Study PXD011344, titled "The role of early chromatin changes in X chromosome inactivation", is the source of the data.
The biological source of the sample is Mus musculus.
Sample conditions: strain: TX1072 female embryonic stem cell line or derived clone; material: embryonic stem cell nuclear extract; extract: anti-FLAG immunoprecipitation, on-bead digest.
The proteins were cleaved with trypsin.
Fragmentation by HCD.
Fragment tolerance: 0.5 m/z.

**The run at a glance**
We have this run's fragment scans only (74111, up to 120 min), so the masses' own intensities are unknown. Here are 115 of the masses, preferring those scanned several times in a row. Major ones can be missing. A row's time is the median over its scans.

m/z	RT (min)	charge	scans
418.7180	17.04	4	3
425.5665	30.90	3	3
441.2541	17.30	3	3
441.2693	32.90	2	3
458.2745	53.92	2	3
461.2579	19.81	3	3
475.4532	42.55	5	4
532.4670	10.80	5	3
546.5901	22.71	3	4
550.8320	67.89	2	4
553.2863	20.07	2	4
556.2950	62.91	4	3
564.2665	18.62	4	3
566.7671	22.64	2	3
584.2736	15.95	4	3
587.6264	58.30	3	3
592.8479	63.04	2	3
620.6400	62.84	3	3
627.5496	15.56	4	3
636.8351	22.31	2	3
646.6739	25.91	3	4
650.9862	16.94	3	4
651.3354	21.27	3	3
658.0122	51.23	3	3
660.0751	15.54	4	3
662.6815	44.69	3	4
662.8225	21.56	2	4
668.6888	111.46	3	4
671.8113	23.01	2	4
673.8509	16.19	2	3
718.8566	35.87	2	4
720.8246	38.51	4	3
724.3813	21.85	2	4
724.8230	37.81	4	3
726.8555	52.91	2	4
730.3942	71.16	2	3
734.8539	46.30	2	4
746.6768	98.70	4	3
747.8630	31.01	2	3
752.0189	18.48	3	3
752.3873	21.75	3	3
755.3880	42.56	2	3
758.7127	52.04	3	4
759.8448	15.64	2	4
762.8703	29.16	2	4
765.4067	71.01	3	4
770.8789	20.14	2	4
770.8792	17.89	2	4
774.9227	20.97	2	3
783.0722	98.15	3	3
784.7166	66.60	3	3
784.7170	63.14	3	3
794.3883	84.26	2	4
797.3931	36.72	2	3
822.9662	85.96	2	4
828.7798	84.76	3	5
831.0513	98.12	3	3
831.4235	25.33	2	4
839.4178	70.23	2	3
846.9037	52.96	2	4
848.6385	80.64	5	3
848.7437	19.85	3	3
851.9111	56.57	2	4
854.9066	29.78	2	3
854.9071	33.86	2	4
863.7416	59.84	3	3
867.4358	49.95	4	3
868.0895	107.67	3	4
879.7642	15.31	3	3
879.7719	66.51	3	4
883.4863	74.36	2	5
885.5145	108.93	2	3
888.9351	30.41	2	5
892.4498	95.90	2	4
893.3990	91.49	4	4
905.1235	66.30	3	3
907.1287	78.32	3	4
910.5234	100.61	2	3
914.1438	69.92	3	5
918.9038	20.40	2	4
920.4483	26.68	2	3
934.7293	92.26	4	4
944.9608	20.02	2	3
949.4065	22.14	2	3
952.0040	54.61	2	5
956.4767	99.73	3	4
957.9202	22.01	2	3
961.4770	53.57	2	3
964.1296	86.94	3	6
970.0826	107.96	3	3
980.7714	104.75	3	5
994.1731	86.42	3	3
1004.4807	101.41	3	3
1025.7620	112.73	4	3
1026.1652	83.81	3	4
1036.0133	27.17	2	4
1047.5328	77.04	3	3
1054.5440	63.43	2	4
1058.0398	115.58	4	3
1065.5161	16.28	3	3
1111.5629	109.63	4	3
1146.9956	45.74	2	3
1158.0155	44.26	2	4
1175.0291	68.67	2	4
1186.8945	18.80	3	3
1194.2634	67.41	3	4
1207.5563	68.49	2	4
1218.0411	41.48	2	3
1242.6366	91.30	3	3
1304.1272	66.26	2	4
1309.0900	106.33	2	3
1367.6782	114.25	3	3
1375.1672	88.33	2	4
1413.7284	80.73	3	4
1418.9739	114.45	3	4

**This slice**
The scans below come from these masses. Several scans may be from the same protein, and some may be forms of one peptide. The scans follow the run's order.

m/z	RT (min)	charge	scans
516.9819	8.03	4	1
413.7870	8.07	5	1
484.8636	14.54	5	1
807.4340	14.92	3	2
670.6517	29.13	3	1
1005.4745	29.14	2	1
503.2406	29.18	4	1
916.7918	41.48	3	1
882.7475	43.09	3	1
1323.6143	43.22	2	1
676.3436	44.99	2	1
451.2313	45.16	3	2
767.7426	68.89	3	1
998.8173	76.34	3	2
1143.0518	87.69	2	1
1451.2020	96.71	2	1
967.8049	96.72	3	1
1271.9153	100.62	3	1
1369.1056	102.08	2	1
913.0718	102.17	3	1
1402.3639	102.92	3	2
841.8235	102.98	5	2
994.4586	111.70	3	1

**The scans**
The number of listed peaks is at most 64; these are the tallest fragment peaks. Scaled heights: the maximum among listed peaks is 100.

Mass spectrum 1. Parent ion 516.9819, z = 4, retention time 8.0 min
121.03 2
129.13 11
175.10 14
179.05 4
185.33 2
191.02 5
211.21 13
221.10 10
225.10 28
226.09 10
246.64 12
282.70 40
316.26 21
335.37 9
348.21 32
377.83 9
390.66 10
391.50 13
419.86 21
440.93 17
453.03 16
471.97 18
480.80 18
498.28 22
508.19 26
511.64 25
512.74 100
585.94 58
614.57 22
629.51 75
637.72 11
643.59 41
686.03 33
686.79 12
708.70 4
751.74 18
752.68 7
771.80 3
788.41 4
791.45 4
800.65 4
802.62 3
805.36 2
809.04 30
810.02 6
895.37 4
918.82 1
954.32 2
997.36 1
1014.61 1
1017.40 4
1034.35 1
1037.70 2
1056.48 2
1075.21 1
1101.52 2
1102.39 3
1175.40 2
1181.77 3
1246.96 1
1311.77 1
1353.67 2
Assignments: 175.10 [y1]; 316.26 [y5++]; 585.94 [y9++]; 629.51 [y10++]; 419.86 [y10+++]; 686.03 [y11++]; 751.74 [y12++]; 809.04 [y13++]; 614.57 [y15+++]; 643.59 [y16+++]; 225.10 [b2]; 282.70 [b5++]; 348.21 [b6++]; 895.37 [b8]; 498.28 [b13+++]; 1353.67 [y11-NH3]; 708.70 [b12-H2O++]; 512.74 [prec-H2O++++]
Rank 1: HSSHDMLSHSWEGNRER
Match probability: 99%

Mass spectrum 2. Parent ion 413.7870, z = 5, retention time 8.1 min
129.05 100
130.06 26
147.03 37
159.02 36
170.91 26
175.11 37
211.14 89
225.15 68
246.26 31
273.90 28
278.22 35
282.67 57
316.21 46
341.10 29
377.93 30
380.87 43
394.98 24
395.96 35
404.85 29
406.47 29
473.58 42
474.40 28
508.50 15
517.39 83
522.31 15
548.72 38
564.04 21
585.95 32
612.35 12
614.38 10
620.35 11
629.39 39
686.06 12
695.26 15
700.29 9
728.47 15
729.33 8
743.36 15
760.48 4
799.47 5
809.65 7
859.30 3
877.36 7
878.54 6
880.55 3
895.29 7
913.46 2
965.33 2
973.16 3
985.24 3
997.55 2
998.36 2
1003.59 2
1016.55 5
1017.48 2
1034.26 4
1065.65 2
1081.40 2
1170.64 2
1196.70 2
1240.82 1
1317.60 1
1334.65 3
Same neutral mass as scan 1, at another charge and at about the same time. Shared peaks include scan 1's b5++, b8, y1, y5++, y9++, y10++ and y11++.
Assignments: 175.11 [y1]; 316.21 [y5++]; 760.48 [y6]; 380.87 [y6++]; 517.39 [y8++]; 1170.64 [y9]; 585.95 [y9++]; 629.39 [y10++]; 686.06 [y11++]; 564.04 [b5]; 282.67 [b5++]; 695.26 [b6]; 404.85 [b7++]; 895.29 [b8]; 743.36 [y6-NH3]; 1016.55 [y8-NH3]; 620.35 [y10-H2O++]; 225.15 [b2 or b4++]; 614.38 [y5-NH3 or y15+++]; 159.02 [immonium W]; 1017.48 [y8-NH3 isotope]
Rank 1: HSSHDMLSHSWEGNRER
Match probability: 99%

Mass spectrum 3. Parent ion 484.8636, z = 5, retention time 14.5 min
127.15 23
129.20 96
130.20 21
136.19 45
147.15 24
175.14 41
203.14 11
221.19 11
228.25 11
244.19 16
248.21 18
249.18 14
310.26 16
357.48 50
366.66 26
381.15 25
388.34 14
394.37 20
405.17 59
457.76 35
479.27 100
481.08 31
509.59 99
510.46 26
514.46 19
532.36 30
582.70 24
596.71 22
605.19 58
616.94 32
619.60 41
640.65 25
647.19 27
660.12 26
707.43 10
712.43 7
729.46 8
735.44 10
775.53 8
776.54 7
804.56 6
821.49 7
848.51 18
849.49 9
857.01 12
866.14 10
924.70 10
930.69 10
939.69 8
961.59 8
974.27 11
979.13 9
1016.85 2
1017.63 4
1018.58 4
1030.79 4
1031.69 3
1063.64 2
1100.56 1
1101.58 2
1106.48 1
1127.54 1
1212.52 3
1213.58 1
Assignments: 147.15 [y1]; 248.21 [y2]; 605.19 [y11++]; 244.19 [b2]; 381.15 [b3]; 647.19 [b5]; 775.53 [b6]; 388.34 [b6++]; 1212.52 [b10]; 405.17 [b10+++]; 924.70 [b16++]; 616.94 [b16+++]; 974.27 [b17++]; 1030.79 [b18++]; 129.20 [y1-H2O]; 804.56 [a7]; 1213.58 [b10 isotope]
Rank 1: SRHEHKGQHDPDRPIGVLLTK
Match probability: 99%

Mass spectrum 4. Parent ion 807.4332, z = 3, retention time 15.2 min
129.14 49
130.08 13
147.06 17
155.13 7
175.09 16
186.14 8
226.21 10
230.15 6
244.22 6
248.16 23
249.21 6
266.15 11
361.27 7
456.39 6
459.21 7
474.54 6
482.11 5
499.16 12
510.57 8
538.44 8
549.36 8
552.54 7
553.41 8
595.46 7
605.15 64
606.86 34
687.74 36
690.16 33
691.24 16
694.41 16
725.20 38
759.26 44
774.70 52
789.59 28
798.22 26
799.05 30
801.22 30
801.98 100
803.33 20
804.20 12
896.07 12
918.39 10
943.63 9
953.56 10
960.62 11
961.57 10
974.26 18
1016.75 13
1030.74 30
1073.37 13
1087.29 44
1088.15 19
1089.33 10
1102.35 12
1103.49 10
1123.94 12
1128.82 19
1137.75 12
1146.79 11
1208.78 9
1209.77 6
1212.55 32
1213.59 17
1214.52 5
The same neutral mass as scan 3, at another charge. Shared peaks include scan 3's b2, b10, b17++, b18++, y1, y2 and y11++.
Assignments: 147.06 [y1]; 248.16 [y2]; 361.27 [y3]; 474.54 [y4]; 499.16 [y9++]; 1208.78 [y11]; 605.15 [y11++]; 244.22 [b2]; 960.62 [b8]; 1212.55 [b10]; 606.86 [b10++]; 896.07 [b15++]; 974.26 [b17++]; 1030.74 [b18++]; 687.74 [b18+++]; 1087.29 [b19++]; 725.20 [b19+++]; 1137.75 [b20++]; 129.14 [y1-H2O]; 230.15 [y2-H2O]; 456.39 [y4-H2O]; 226.21 [b2-H2O]; 1128.82 [b20-H2O++]; 1209.77 [y11 isotope]; 1213.59 [b10 isotope]
Rank 1: SRHEHKGQHDPDRPIGVLLTK
Match probability: 99%

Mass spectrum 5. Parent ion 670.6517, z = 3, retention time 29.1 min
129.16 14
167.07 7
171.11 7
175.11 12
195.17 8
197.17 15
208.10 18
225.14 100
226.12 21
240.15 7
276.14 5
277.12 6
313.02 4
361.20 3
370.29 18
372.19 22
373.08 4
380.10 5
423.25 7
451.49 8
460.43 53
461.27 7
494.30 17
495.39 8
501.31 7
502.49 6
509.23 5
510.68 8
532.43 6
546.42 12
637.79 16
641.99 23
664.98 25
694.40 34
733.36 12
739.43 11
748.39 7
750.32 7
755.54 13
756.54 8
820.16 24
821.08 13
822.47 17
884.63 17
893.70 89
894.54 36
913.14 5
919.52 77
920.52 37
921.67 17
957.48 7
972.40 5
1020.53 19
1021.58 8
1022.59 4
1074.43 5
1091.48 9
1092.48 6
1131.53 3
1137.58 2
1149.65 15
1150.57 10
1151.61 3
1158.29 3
Assignments: 175.11 [y1]; 276.14 [y2]; 423.25 [y3]; 494.30 [y4]; 694.40 [y6]; 822.47 [y7]; 919.52 [y8]; 460.43 [y8++]; 1020.53 [y9]; 510.68 [y9++]; 1149.65 [y10]; 755.54 [y13++]; 820.16 [y14++]; 893.70 [y15++]; 641.99 [y16+++]; 225.14 [b2]; 372.19 [b3]; 501.31 [b4]; 733.36 [b6]; 1091.48 [b9]; 546.42 [b9++]; 451.49 [y8-H2O++]; 884.63 [y15-H2O++]; 208.10 [b2-NH3]; 972.40 [b8-H2O]; 1074.43 [b9-NH3]; 197.17 [a2]; 664.98 [prec-H2O+++]; 373.08 [b3 isotope]; 920.52 [y8 isotope]; 1021.58 [y9 isotope]; 1092.48 [b9 isotope]; 1150.57 [y10 isotope]
Rank 1: SHFECEKETPQSLAFTR
Match probability: 99%

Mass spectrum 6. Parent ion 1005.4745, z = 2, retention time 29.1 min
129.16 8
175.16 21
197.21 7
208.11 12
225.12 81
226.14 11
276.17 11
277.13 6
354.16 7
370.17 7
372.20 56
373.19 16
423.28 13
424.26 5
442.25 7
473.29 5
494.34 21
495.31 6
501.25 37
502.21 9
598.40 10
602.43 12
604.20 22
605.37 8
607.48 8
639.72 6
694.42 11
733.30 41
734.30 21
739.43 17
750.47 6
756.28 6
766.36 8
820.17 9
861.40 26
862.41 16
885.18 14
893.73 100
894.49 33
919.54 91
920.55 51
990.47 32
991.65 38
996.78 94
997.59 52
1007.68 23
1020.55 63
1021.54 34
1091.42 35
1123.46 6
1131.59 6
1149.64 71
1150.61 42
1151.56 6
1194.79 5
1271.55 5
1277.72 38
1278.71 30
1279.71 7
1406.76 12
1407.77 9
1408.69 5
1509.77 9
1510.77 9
Same neutral mass as scan 5, at another charge and at about the same time. Shared peaks include scan 5's y3, y4, y6, y8, y9, y10, y14++ and y15++.
Assignments: 175.16 [y1]; 276.17 [y2]; 423.28 [y3]; 494.34 [y4]; 607.48 [y5]; 694.42 [y6]; 919.54 [y8]; 1020.55 [y9]; 1149.64 [y10]; 1277.72 [y11]; 1406.76 [y12]; 1509.77 [y13]; 820.17 [y14++]; 893.73 [y15++]; 225.12 [b2]; 372.20 [b3]; 501.25 [b4]; 604.20 [b5]; 733.30 [b6]; 861.40 [b7]; 990.47 [b8]; 1091.42 [b9]; 1131.59 [y10-H2O]; 208.11 [b2-NH3]; 354.16 [b3-H2O]; 197.21 [a2]; 473.29 [a4]; 996.78 [prec-H2O++]; 373.19 [b3 isotope]; 424.26 [y3 isotope]; 495.31 [y4 isotope]; 502.21 [b4 isotope]; 605.37 [b5 isotope]; 734.30 [b6 isotope]; 862.41 [b7 isotope]; 920.55 [y8 isotope]; 1021.54 [y9 isotope]; 1150.61 [y10 isotope]; 1278.71 [y11 isotope]; 1407.77 [y12 isotope]; 1510.77 [y13 isotope]
Rank 1: SHFECEKETPQSLAFTR
Match probability: 99%

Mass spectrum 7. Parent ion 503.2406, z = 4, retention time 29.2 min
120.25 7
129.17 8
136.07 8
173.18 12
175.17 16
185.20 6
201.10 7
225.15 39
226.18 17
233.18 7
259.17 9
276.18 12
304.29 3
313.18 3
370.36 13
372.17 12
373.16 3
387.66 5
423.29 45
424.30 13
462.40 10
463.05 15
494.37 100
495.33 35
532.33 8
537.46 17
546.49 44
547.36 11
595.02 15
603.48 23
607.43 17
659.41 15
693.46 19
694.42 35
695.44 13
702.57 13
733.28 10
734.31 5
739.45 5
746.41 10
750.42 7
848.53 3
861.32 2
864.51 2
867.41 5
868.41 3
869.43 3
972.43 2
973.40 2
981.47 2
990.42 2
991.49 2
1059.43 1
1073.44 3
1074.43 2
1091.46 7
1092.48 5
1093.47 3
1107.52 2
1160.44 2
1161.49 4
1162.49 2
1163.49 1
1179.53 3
The same neutral mass as scan 5, in a different charge state and at about the same time. Shared peaks include scan 5's b6, b9, b9++, y1, y2, y3, y4 and y6.
Assignments: 175.17 [y1]; 276.18 [y2]; 423.29 [y3]; 494.37 [y4]; 607.43 [y5]; 304.29 [y5++]; 694.42 [y6]; 225.15 [b2]; 372.17 [b3]; 733.28 [b6]; 861.32 [b7]; 990.42 [b8]; 1091.46 [b9]; 546.49 [b9++]; 595.02 [b10++]; 702.57 [b12++]; 259.17 [y2-NH3]; 746.41 [y13-H2O++]; 1073.44 [b9-H2O]; 537.46 [b9-H2O++]; 693.46 [b12-H2O++]; 120.25 [immonium F]; 373.16 [b3 isotope]; 424.30 [y3 isotope]; 495.33 [y4 isotope]; 695.44 [y6 isotope]; 734.31 [b6 isotope]; 1092.48 [b9 isotope]
Rank 1: SHFECEKETPQSLAFTR
Match probability: 99%

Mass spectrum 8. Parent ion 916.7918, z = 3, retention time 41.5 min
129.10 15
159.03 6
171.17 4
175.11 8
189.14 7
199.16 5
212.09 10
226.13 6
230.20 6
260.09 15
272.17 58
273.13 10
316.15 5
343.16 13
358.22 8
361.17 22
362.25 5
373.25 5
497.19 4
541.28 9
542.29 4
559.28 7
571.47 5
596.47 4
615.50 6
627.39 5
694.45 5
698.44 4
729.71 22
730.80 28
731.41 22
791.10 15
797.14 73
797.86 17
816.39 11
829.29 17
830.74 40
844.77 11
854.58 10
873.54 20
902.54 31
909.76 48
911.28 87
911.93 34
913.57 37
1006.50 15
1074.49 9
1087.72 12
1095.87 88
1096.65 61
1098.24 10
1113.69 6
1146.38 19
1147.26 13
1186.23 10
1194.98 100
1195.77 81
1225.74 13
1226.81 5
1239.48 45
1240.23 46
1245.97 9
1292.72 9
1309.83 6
Assignments: 175.11 [y1]; 272.17 [y2]; 358.22 [y6++]; 729.71 [y14++]; 909.76 [y18++]; 1095.87 [y21++]; 730.80 [y21+++]; 1146.38 [y22++]; 1194.98 [y23++]; 797.14 [y23+++]; 830.74 [y24+++]; 873.54 [y26+++]; 189.14 [b2]; 260.09 [b3]; 361.17 [b4]; 559.28 [b6]; 902.54 [b19++]; 1239.48 [b25++]; 627.39 [y5-NH3]; 1225.74 [y12-H2O]; 171.17 [b2-H2O]; 343.16 [b4-H2O]; 541.28 [b6-H2O]; 913.57 [b9-H2O]; 1087.72 [b23-H2O++]; 362.25 [b4 isotope]; 542.29 [b6-H2O isotope]; 1226.81 [y12-H2O isotope]
Rank 1: MGATPTPFKSTGDITAAGVTEASREPR
Match probability: 99%

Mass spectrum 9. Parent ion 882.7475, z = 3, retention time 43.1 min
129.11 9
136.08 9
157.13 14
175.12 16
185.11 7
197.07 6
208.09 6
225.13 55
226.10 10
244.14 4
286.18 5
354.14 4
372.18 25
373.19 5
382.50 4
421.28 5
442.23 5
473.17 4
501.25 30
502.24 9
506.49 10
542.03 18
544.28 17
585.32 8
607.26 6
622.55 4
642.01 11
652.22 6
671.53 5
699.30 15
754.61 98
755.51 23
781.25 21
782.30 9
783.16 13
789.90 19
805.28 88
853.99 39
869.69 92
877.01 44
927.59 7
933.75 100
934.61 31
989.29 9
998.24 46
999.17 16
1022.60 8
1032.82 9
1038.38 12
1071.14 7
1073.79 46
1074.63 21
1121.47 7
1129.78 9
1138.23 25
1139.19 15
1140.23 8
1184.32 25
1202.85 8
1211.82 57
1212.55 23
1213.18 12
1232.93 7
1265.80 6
Compared with scan 6, this peptide measures about 636.29 Da heavier. Shared peaks include scan 6's b2, b3, b4 and y1. Moved by the same mass, divided by the ion's charge: scan 6's y14++ to 1138.23 (y19++ here), y15++ to 1211.82 (y20++ here).
Assignments: 175.12 [y1]; 421.28 [y3]; 607.26 [y5]; 506.49 [y8++]; 542.03 [y9++]; 642.01 [y11++]; 754.61 [y13++]; 805.28 [y14++]; 869.69 [y15++]; 933.75 [y16++]; 998.24 [y17++]; 1073.79 [y18++]; 1138.23 [y19++]; 1211.82 [y20++]; 853.99 [y21+++]; 225.13 [b2]; 372.18 [b3]; 501.25 [b4]; 652.22 [b5]; 781.25 [b6]; 1038.38 [b8]; 783.16 [b13++]; 157.13 [y1-H2O]; 208.09 [b2-NH3]; 354.14 [b3-H2O]; 1121.47 [b9-H2O]; 197.07 [a2]; 473.17 [a4]; 877.01 [prec-H2O+++]; 373.19 [b3 isotope]; 502.24 [b4 isotope]; 782.30 [b6 isotope]
Rank 1: SHFEC[Trioxidation]EKETPQSLAFTRGEVFR
Match probability: 90%

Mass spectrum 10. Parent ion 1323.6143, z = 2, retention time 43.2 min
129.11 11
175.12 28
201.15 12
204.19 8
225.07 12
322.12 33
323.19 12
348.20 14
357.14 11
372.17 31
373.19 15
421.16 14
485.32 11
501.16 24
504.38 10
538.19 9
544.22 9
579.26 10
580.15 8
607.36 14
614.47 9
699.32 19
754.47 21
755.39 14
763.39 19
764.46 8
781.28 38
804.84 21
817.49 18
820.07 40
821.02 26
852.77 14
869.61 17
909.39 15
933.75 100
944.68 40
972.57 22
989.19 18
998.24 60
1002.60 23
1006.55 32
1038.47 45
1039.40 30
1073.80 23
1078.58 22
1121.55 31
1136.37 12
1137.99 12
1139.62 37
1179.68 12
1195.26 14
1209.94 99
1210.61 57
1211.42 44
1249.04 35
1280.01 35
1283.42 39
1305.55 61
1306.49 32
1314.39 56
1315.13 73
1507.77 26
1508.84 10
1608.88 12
The same neutral mass as scan 9, at another charge and at about the same time. The peaks in common include that scan's y5, y13++, y14++, y15++, y16++, y17++, y18++ and y19++.
Assignments: 175.12 [y1]; 322.12 [y2]; 421.16 [y3]; 607.36 [y5]; 763.39 [y6]; 1507.77 [y13]; 754.47 [y13++]; 1608.88 [y14]; 804.84 [y14++]; 869.61 [y15++]; 933.75 [y16++]; 998.24 [y17++]; 1073.80 [y18++]; 1137.99 [y19++]; 1280.01 [y21++]; 225.07 [b2]; 372.17 [b3]; 501.16 [b4]; 781.28 [b6]; 909.39 [b7]; 1038.47 [b8]; 1139.62 [b9]; 989.19 [y17-H2O++]; 1314.39 [prec-H2O++]; 764.46 [y6 isotope]; 1039.40 [b8 isotope]; 1508.84 [y13 isotope]
Rank 1: SHFEC[Trioxidation]EKETPQSLAFTRGEVFR
Match probability: 85%

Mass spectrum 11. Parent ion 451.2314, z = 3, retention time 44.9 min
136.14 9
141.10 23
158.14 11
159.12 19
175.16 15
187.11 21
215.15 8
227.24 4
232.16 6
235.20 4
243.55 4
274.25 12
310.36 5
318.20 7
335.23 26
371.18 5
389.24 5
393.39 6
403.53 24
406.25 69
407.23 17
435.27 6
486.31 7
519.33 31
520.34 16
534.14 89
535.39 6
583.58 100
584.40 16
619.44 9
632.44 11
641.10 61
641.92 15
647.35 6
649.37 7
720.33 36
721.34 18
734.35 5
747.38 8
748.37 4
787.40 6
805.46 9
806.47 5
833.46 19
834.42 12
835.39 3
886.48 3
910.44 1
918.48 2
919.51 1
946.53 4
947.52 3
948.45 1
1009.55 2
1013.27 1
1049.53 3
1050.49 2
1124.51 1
Assignments: 175.16 [y1]; 232.16 [y2]; 335.23 [y3]; 406.25 [y4]; 519.33 [y5]; 632.44 [y6]; 747.38 [y7]; 534.14 [y9++]; 583.58 [y10++]; 641.10 [y11++]; 187.11 [b2]; 720.33 [b6]; 833.46 [b7]; 946.53 [b8]; 158.14 [y1-NH3]; 215.15 [y2-NH3]; 318.20 [y3-NH3]; 886.48 [y8-NH3]; 1049.53 [y9-NH3]; 159.12 [a2]; 136.14 [immonium Y]; 407.23 [y4 isotope]; 721.34 [b6 isotope]; 748.37 [y7 isotope]; 834.42 [b7 isotope]; 947.52 [b8 isotope]; 1050.49 [y9-NH3 isotope]
Rank 1: ADVYRDILACGR
Match probability: 99%

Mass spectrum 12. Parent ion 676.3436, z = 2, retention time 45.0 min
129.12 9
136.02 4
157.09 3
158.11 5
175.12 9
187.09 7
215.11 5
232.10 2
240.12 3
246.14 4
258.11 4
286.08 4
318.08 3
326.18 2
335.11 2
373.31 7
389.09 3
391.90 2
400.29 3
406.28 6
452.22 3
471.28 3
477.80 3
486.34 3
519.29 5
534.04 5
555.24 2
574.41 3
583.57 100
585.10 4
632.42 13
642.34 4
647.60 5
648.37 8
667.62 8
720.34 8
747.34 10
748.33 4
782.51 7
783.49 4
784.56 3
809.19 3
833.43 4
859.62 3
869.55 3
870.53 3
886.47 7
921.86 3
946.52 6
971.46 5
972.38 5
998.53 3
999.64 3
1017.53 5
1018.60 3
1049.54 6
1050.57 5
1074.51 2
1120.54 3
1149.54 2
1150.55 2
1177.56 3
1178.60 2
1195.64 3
Same neutral mass as scan 11, in a different charge state and at about the same time. Shared peaks include that scan's y1, y2, y3, y4, y5, y6, y7 and y10++.
Assignments: 175.12 [y1]; 232.10 [y2]; 335.11 [y3]; 406.28 [y4]; 519.29 [y5]; 632.42 [y6]; 747.34 [y7]; 452.22 [y8++]; 583.57 [y10++]; 187.09 [b2]; 286.08 [b3]; 720.34 [b6]; 833.43 [b7]; 946.52 [b8]; 1017.53 [b9]; 1120.54 [b10]; 1177.56 [b11]; 157.09 [y1-H2O]; 158.11 [y1-NH3]; 215.11 [y2-NH3]; 318.08 [y3-NH3]; 389.09 [y4-NH3]; 886.47 [y8-NH3]; 1049.54 [y9-NH3]; 258.11 [a3]; 1149.54 [a11]; 667.62 [prec-H2O++]; 136.02 [immonium Y]; 748.33 [y7 isotope]; 1018.60 [b9 isotope]; 1050.57 [y9-NH3 isotope]; 1178.60 [b11 isotope]
Rank 1: ADVYRDILACGR
Match probability: 99%

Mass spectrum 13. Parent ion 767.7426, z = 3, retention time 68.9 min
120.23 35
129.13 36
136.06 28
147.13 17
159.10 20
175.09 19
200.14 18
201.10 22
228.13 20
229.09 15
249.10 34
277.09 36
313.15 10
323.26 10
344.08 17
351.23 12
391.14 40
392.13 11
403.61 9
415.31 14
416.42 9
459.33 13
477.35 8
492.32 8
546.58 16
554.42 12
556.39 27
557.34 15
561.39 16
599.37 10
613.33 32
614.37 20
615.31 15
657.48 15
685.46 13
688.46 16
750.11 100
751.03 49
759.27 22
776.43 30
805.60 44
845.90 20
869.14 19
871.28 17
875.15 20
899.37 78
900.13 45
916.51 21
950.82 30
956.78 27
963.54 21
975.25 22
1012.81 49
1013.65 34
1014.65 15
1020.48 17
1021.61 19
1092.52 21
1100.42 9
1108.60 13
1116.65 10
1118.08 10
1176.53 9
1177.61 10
Assignments: none made
Rank 1: none found

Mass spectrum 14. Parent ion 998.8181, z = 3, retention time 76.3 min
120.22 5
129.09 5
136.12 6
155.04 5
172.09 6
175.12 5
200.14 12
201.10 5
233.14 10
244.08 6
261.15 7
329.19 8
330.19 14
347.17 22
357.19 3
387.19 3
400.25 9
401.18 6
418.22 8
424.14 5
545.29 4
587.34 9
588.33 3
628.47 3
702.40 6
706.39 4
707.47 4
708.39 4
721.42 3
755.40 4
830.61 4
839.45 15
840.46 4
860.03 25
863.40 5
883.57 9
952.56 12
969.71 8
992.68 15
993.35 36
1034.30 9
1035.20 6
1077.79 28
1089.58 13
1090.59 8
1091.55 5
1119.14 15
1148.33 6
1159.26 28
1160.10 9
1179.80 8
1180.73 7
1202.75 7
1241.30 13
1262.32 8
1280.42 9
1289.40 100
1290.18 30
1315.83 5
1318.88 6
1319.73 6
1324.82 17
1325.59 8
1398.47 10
Assignments: 175.12 [y1]; 387.19 [y3]; 587.34 [y5]; 702.40 [y6]; 839.45 [y7]; 952.56 [y8]; 1089.58 [y9]; 545.29 [y9++]; 1202.75 [y10]; 1315.83 [y11]; 830.61 [y14++]; 969.71 [y16++]; 1034.30 [y17++]; 1077.79 [y18++]; 1159.26 [y19++]; 1289.40 [y21++]; 860.03 [y21+++]; 1324.82 [y22++]; 883.57 [y22+++]; 1398.47 [y23++]; 200.14 [b2]; 347.17 [b3]; 418.22 [b4]; 706.39 [y12-H2O++]; 329.19 [b3-H2O]; 330.19 [b3-NH3]; 400.25 [b4-H2O]; 172.09 [a2]; 120.22 [immonium F]; 136.12 [immonium Y]; 588.33 [y5 isotope]; 1090.59 [y9 isotope]
Rank 1: QAFAPYYSEDYTENLLHLHDAEIVR
Match probability: 99%

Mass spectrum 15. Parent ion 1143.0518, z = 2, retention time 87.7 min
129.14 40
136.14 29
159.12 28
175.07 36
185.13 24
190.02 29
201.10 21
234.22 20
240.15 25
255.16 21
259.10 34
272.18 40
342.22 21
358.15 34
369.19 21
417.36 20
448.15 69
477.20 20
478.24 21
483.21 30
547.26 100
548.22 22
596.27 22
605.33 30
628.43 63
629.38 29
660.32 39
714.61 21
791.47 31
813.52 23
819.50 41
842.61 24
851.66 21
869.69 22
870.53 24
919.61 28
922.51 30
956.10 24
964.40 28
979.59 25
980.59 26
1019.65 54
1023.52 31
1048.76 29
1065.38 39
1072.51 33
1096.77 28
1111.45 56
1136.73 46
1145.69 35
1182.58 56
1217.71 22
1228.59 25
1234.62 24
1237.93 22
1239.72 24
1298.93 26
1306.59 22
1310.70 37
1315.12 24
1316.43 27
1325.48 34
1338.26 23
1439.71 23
Assignments: 234.22 [y2]; 477.20 [y4]; 605.33 [y5]; 819.50 [y7]; 1019.65 [y9]; 1182.58 [y10]; 1310.70 [y11]; 1439.71 [y12]; 813.52 [y13++]; 919.61 [y15++]; 1048.76 [y17++]; 190.02 [b1]; 448.15 [b3]; 547.26 [b4]; 660.32 [b5]; 129.14 [y1-H2O]; 136.14 [immonium Y]; 159.12 [immonium W]; 548.22 [b4 isotope]
Rank 1: [Acetyl]-M[Oxidation]EEVIWEQYTVTLQKDSK
Match probability: 99%

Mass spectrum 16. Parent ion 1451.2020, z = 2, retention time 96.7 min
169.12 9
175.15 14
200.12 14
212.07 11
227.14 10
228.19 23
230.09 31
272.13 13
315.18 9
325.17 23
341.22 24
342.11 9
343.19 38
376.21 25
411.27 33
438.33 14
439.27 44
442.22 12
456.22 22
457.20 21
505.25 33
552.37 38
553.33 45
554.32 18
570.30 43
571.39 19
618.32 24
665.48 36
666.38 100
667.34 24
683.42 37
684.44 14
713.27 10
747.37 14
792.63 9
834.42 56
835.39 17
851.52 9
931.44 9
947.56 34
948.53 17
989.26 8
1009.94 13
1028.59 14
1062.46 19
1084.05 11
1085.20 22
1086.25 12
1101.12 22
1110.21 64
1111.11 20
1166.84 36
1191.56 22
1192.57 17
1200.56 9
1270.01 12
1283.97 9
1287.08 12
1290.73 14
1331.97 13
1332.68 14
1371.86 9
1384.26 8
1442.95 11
Assignments: 175.15 [y1]; 376.21 [y3]; 505.25 [y4]; 618.32 [y5]; 747.37 [y6]; 834.42 [y7]; 1062.46 [y9]; 1191.56 [y10]; 1290.73 [y11]; 1110.21 [y20++]; 1166.84 [y21++]; 230.09 [b2]; 343.19 [b3]; 456.22 [b4]; 570.30 [b5]; 683.42 [b6]; 851.52 [b8]; 272.13 [y2-NH3]; 1101.12 [y20-H2O++]; 212.07 [b2-H2O]; 325.17 [b3-H2O]; 438.33 [b4-H2O]; 439.27 [b4-NH3]; 552.37 [b5-H2O]; 553.33 [b5-NH3]; 665.48 [b6-H2O]; 666.38 [b6-NH3]; 315.18 [a3]; 947.56 [y8 or b9-NH3]; 554.32 [b5-NH3 isotope]; 571.39 [b5 isotope]; 667.34 [b6-NH3 isotope]; 684.44 [b6 isotope]; 835.39 [y7 isotope]; 1192.57 [y10 isotope]
Rank 1: QTLINIPALNDSDSEVEDISEIESNR
Match probability: 99%

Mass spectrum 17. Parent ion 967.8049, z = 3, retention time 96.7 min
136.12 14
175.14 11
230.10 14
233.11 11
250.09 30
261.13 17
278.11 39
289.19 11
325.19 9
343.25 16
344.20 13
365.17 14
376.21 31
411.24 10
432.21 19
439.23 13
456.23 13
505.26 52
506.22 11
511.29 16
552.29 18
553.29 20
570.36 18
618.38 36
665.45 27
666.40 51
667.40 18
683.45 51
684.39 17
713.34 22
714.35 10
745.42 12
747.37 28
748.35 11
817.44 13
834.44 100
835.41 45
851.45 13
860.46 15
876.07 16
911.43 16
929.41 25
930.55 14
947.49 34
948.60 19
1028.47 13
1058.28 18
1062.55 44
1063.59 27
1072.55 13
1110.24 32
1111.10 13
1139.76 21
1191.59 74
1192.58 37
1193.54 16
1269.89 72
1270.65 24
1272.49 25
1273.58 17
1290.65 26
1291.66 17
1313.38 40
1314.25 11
Same neutral mass as scan 16, at another charge and at about the same time. Shared peaks include that scan's y4, y5, y6, y7, y9, y10, y11 and y20++.
Assignments: 175.14 [y1]; 289.19 [y2]; 376.21 [y3]; 505.26 [y4]; 618.38 [y5]; 747.37 [y6]; 834.44 [y7]; 947.49 [y8]; 1062.55 [y9]; 1191.59 [y10]; 1290.65 [y11]; 1110.24 [y20++]; 230.10 [b2]; 343.25 [b3]; 456.23 [b4]; 570.36 [b5]; 683.45 [b6]; 851.45 [b8]; 817.44 [y7-NH3]; 325.19 [b3-H2O]; 439.23 [b4-NH3]; 552.29 [b5-H2O]; 553.29 [b5-NH3]; 665.45 [b6-H2O]; 666.40 [b6-NH3]; 506.22 [y4 isotope]; 667.40 [b6-NH3 isotope]; 684.39 [b6 isotope]; 748.35 [y6 isotope]; 835.41 [y7 isotope]; 948.60 [y8 isotope]; 1063.59 [y9 isotope]; 1192.58 [y10 isotope]; 1291.66 [y11 isotope]
Rank 1: QTLINIPALNDSDSEVEDISEIESNR
Match probability: 99%

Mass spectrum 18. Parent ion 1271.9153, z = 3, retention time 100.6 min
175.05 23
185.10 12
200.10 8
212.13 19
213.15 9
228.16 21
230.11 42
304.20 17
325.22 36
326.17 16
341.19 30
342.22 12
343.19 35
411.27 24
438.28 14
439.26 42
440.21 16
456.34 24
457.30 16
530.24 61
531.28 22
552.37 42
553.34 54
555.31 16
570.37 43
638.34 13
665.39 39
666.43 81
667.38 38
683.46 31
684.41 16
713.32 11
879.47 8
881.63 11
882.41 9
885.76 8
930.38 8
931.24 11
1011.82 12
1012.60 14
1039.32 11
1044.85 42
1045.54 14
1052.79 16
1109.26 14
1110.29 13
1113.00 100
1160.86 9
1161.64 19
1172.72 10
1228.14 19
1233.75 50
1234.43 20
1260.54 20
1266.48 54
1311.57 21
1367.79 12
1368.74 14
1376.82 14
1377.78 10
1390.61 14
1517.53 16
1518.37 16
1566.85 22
Compared with scan 17, the neutral mass is about 912.33 Da heavier. The peaks in common include that scan's b2, b3, b4, b5, b6 and y1.
Assignments: 175.05 [y1]; 304.20 [y2]; 530.24 [y4]; 931.24 [y7]; 930.38 [y15++]; 1368.74 [y23++]; 1044.85 [y27+++]; 230.11 [b2]; 343.19 [b3]; 456.34 [b4]; 570.37 [b5]; 683.46 [b6]; 881.63 [y15-H3PO4++]; 1376.82 [y24-H3PO4++]; 212.13 [b2-H2O]; 325.22 [b3-H2O]; 438.28 [b4-H2O]; 439.26 [b4-NH3]; 553.34 [b5-NH3]; 665.39 [b6-H2O]; 666.43 [b6-NH3]; 552.37 [y9-H3PO4++ or b5-H2O]; 1517.53 [y26++ or y27-H3PO4++]; 440.21 [b4-NH3 isotope]; 531.28 [y4 isotope]; 667.38 [b6-NH3 isotope]; 684.41 [b6 isotope]
Rank 1: QTLINIPALNDSDSEVEDISEIESNRSFS[Phospho]PEER
Match probability: 70%
Alternatives: QTLINIPALNDSDSEVEDISEIESNRS[Phospho]FSPEER (confidence 5%)

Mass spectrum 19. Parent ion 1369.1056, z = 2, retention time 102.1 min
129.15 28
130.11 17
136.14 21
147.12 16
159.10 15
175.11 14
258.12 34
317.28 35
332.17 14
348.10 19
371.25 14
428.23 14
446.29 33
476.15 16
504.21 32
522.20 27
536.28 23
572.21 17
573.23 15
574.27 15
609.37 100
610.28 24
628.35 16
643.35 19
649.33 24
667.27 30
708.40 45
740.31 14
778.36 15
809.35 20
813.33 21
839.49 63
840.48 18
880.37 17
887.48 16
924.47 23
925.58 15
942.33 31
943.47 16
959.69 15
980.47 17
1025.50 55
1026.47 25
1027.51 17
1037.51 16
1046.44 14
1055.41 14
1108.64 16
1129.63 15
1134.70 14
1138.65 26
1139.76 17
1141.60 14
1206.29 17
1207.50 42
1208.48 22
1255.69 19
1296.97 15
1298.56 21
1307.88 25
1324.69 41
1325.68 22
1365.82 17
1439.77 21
Assignments: 317.28 [y3]; 446.29 [y4]; 609.37 [y5]; 708.40 [y6]; 839.49 [y7]; 1025.50 [y8]; 1138.65 [y9]; 1324.69 [y11]; 1439.77 [y12]; 1108.64 [y18++]; 175.11 [b2]; 522.20 [b5]; 813.33 [b7]; 942.33 [b8]; 1055.41 [b9]; 1298.56 [b11]; 129.15 [y1-H2O]; 428.23 [y4-H2O]; 258.12 [b3-H2O]; 504.21 [b5-H2O]; 667.27 [b6-H2O]; 1037.51 [b9-H2O]; 1141.60 [a10]; 147.12 [y1 or a2]; 136.14 [immonium Y]; 159.10 [immonium W]; 610.28 [y5 isotope]; 840.48 [y7 isotope]; 943.47 [b8 isotope]; 1026.47 [y8 isotope]; 1139.76 [y9 isotope]; 1325.68 [y11 isotope]
Rank 1: SSTMDYQELNEDGELWMVYEGLK
Match probability: 99%

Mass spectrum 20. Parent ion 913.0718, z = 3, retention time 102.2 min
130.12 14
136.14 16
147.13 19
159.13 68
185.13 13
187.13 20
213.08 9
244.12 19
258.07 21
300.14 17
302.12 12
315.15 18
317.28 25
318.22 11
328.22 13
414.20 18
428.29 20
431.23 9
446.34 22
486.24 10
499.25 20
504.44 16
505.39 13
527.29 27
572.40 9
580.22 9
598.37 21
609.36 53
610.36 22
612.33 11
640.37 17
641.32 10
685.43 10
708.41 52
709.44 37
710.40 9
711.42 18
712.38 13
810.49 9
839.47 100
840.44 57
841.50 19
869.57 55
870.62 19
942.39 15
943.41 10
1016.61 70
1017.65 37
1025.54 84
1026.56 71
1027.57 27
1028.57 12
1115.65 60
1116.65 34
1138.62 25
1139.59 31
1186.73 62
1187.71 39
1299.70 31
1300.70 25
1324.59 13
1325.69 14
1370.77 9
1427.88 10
The same neutral mass as scan 19, at another charge and at about the same time. The peaks in common include that scan's y3, y4, y5, y6, y7, y8, y9 and y11.
Assignments: 147.13 [y1]; 317.28 [y3]; 446.34 [y4]; 609.36 [y5]; 708.41 [y6]; 839.47 [y7]; 1025.54 [y8]; 1138.62 [y9]; 1324.59 [y11]; 1325.69 [y22++]; 942.39 [b8]; 130.12 [y1-NH3]; 300.14 [y3-NH3]; 428.29 [y4-H2O]; 711.42 [y12-H2O++]; 258.07 [b3-H2O]; 136.14 [immonium Y]; 159.13 [immonium W]; 610.36 [y5 isotope]; 840.44 [y7 isotope]; 943.41 [b8 isotope]
Rank 1: SSTMDYQELNEDGELWMVYEGLK
Match probability: 99%

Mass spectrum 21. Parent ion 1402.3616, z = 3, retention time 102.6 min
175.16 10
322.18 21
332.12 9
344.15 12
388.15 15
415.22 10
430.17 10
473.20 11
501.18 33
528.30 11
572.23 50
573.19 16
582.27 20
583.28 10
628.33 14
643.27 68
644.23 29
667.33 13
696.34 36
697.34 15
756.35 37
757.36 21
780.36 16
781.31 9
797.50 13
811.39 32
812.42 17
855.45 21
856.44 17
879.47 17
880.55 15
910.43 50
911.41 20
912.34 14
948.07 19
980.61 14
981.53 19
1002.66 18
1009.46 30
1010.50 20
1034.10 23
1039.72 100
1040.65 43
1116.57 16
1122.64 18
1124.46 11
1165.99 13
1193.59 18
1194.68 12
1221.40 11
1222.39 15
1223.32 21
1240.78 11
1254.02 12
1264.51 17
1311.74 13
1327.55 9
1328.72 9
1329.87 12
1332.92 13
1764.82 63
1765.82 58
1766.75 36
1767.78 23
Assignments: 175.16 [y1]; 322.18 [y2]; 667.33 [y5]; 981.53 [y17++]; 1254.02 [y22++]; 1332.92 [y24++]; 528.30 [b6]; 797.50 [b9]; 1122.64 [b23++]; 780.36 [b9-NH3]
Rank 1: LAGGNDVGIFVAGIQEGTSAEQEGLQEGDQILKVNTQ[Deamidated]DFR
Match probability: 50%
Alternatives: LAGGNDVGIFVAGIQEGTSAEQEGLQEGDQILKVN[Deamidated]TQDFR (confidence 10%); LAGGNDVGIFVAGIQEGTSAEQEGLQEGDQ[Deamidated]ILKVNTQDFR (confidence 10%); LAGGNDVGIFVAGIQEGTSAEQEGLQ[Deamidated]EGDQILKVNTQDFR (confidence 10%)

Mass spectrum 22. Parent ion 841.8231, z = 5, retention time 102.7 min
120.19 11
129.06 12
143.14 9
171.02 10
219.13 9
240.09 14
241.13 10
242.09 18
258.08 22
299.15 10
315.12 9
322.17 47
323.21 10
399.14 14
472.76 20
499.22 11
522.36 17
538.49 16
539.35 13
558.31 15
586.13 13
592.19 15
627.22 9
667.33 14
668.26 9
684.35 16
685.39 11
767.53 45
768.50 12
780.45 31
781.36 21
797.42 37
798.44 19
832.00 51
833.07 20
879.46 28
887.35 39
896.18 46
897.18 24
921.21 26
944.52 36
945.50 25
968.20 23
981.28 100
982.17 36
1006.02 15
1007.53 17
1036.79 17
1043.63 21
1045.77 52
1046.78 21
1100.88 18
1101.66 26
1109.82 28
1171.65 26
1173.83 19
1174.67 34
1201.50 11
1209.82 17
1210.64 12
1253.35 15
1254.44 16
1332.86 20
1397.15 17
Assignments: 322.17 [y2]; 219.13 [y3++]; 780.45 [y6]; 879.46 [y7]; 1007.53 [y8]; 767.53 [y13++]; 832.00 [y14++]; 896.18 [y15++]; 981.28 [y17++]; 1045.77 [y18++]; 1109.82 [y19++]; 1209.82 [y21++]; 1253.35 [y22++]; 1397.15 [y25++]; 242.09 [b3]; 299.15 [b4]; 627.22 [b7]; 684.35 [b8]; 797.42 [b9]; 944.52 [b10]; 1043.63 [b11]; 1171.65 [b13]; 667.33 [b8-NH3]; 120.19 [immonium F]; 798.44 [b9 isotope]; 945.50 [b10 isotope]
Rank 1: LAGGNDVGIFVAGIQEGTSAEQEGLQEGDQILKVNTQDFR picked at isotope +1
Match probability: 80%

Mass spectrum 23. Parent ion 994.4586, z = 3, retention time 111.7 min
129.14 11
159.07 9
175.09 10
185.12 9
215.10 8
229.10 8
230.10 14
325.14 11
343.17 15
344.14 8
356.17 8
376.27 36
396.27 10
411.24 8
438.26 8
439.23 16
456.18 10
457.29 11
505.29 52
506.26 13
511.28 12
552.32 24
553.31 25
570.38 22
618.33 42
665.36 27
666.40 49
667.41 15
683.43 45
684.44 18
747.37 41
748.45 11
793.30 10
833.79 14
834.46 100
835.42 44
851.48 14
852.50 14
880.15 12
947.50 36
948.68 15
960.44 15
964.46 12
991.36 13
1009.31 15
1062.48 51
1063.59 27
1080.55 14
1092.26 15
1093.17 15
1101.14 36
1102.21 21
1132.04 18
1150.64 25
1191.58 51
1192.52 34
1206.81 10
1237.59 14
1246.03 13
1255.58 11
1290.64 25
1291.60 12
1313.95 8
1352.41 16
Against scan 17, the neutral mass is about 79.96 Da heavier. Shared peaks include that scan's y4, y5, y6, y7, y8, y9, y10 and y11.
Assignments: 175.09 [y1]; 376.27 [y3]; 505.29 [y4]; 618.33 [y5]; 747.37 [y6]; 834.46 [y7]; 947.50 [y8]; 1062.48 [y9]; 1191.58 [y10]; 1290.64 [y11]; 1206.81 [y21++]; 230.10 [b2]; 343.17 [b3]; 456.18 [b4]; 570.38 [b5]; 683.43 [b6]; 851.48 [b8]; 964.46 [b9]; 325.14 [b3-H2O]; 438.26 [b4-H2O]; 439.23 [b4-NH3]; 552.32 [b5-H2O]; 553.31 [b5-NH3]; 665.36 [b6-H2O]; 666.40 [b6-NH3]; 960.44 [b17++ or y17-H3PO4++]; 1009.31 [y17++ or b18-H2O++]; 1101.14 [y20-H3PO4++ or y19++]; 506.26 [y4 isotope]; 667.41 [b6-NH3 isotope]; 684.44 [b6 isotope]; 748.45 [y6 isotope]; 835.42 [y7 isotope]; 948.68 [y8 isotope]; 1063.59 [y9 isotope]; 1192.52 [y10 isotope]; 1291.60 [y11 isotope]
Rank 1: QTLINIPALNDS[Phospho]DSEVEDISEIESNR
Match probability: 55%
Alternatives: QTLINIPALNDSDS[Phospho]EVEDISEIESNR (confidence 40%)

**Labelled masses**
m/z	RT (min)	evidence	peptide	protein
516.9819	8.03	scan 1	HSSHDMLSHSWEGNRER	Tjp2
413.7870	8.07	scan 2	HSSHDMLSHSWEGNRER	Tjp2
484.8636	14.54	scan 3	SRHEHKGQHDPDRPIGVLLTK	Tjp2
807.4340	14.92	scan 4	SRHEHKGQHDPDRPIGVLLTK	Tjp2
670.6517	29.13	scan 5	SHFECEKETPQSLAFTR	Tjp2
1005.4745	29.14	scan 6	SHFECEKETPQSLAFTR	Tjp2
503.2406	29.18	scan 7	SHFECEKETPQSLAFTR	Tjp2
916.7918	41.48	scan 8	MGATPTPFKSTGDITAAGVTEASREPR	Tjp2
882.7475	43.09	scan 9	SHFEC[Trioxidation]EKETPQSLAFTRGEVFR	Tjp2
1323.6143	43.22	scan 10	SHFEC[Trioxidation]EKETPQSLAFTRGEVFR	Tjp2
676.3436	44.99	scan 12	ADVYRDILACGR	Tjp2
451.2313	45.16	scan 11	ADVYRDILACGR	Tjp2
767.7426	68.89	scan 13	not assigned	-
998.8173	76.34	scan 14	QAFAPYYSEDYTENLLHLHDAEIVR	Prc1
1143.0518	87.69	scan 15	[Acetyl]-M[Oxidation]EEVIWEQYTVTLQKDSK	Tjp2
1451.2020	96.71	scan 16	QTLINIPALNDSDSEVEDISEIESNR	Tjp2
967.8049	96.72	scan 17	QTLINIPALNDSDSEVEDISEIESNR	Tjp2
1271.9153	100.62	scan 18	QTLINIPALNDSDSEVEDISEIESNRSFS[Phospho]PEER (uncertain)	Tjp2, if the peptide is right
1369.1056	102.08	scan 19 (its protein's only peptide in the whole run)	SSTMDYQELNEDGELWMVYEGLK	Myo5a (rests on one peptide)
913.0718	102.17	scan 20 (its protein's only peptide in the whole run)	SSTMDYQELNEDGELWMVYEGLK	Myo5a (rests on one peptide)
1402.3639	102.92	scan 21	LAGGNDVGIFVAGIQEGTSAEQEGLQEGDQILKVNTQ[Deamidated]DFR (only a guess)	Tjp2, if the peptide is right
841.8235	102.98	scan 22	LAGGNDVGIFVAGIQEGTSAEQEGLQEGDQILKVNTQDFR picked at isotope +1 (uncertain)	Tjp2, if the peptide is right
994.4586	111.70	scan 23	QTLINIPALNDS[Phospho]DSEVEDISEIESNR (site uncertain)	Tjp2

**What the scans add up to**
- Scans 1, 2, 3, 4, 5, 6, 7, 8, 9, 10, 11, 12, 15, 16, 17 and 23: 8 peptides of Tight junction protein 2 (Tjp2, Q9Z0U1). These scans cover residues 1-18, 138-154, 272-292, 367-392, 432-458, 572-583 and 591-612 of its 1167 residues. Scans 18, 21 and 22 may belong here too.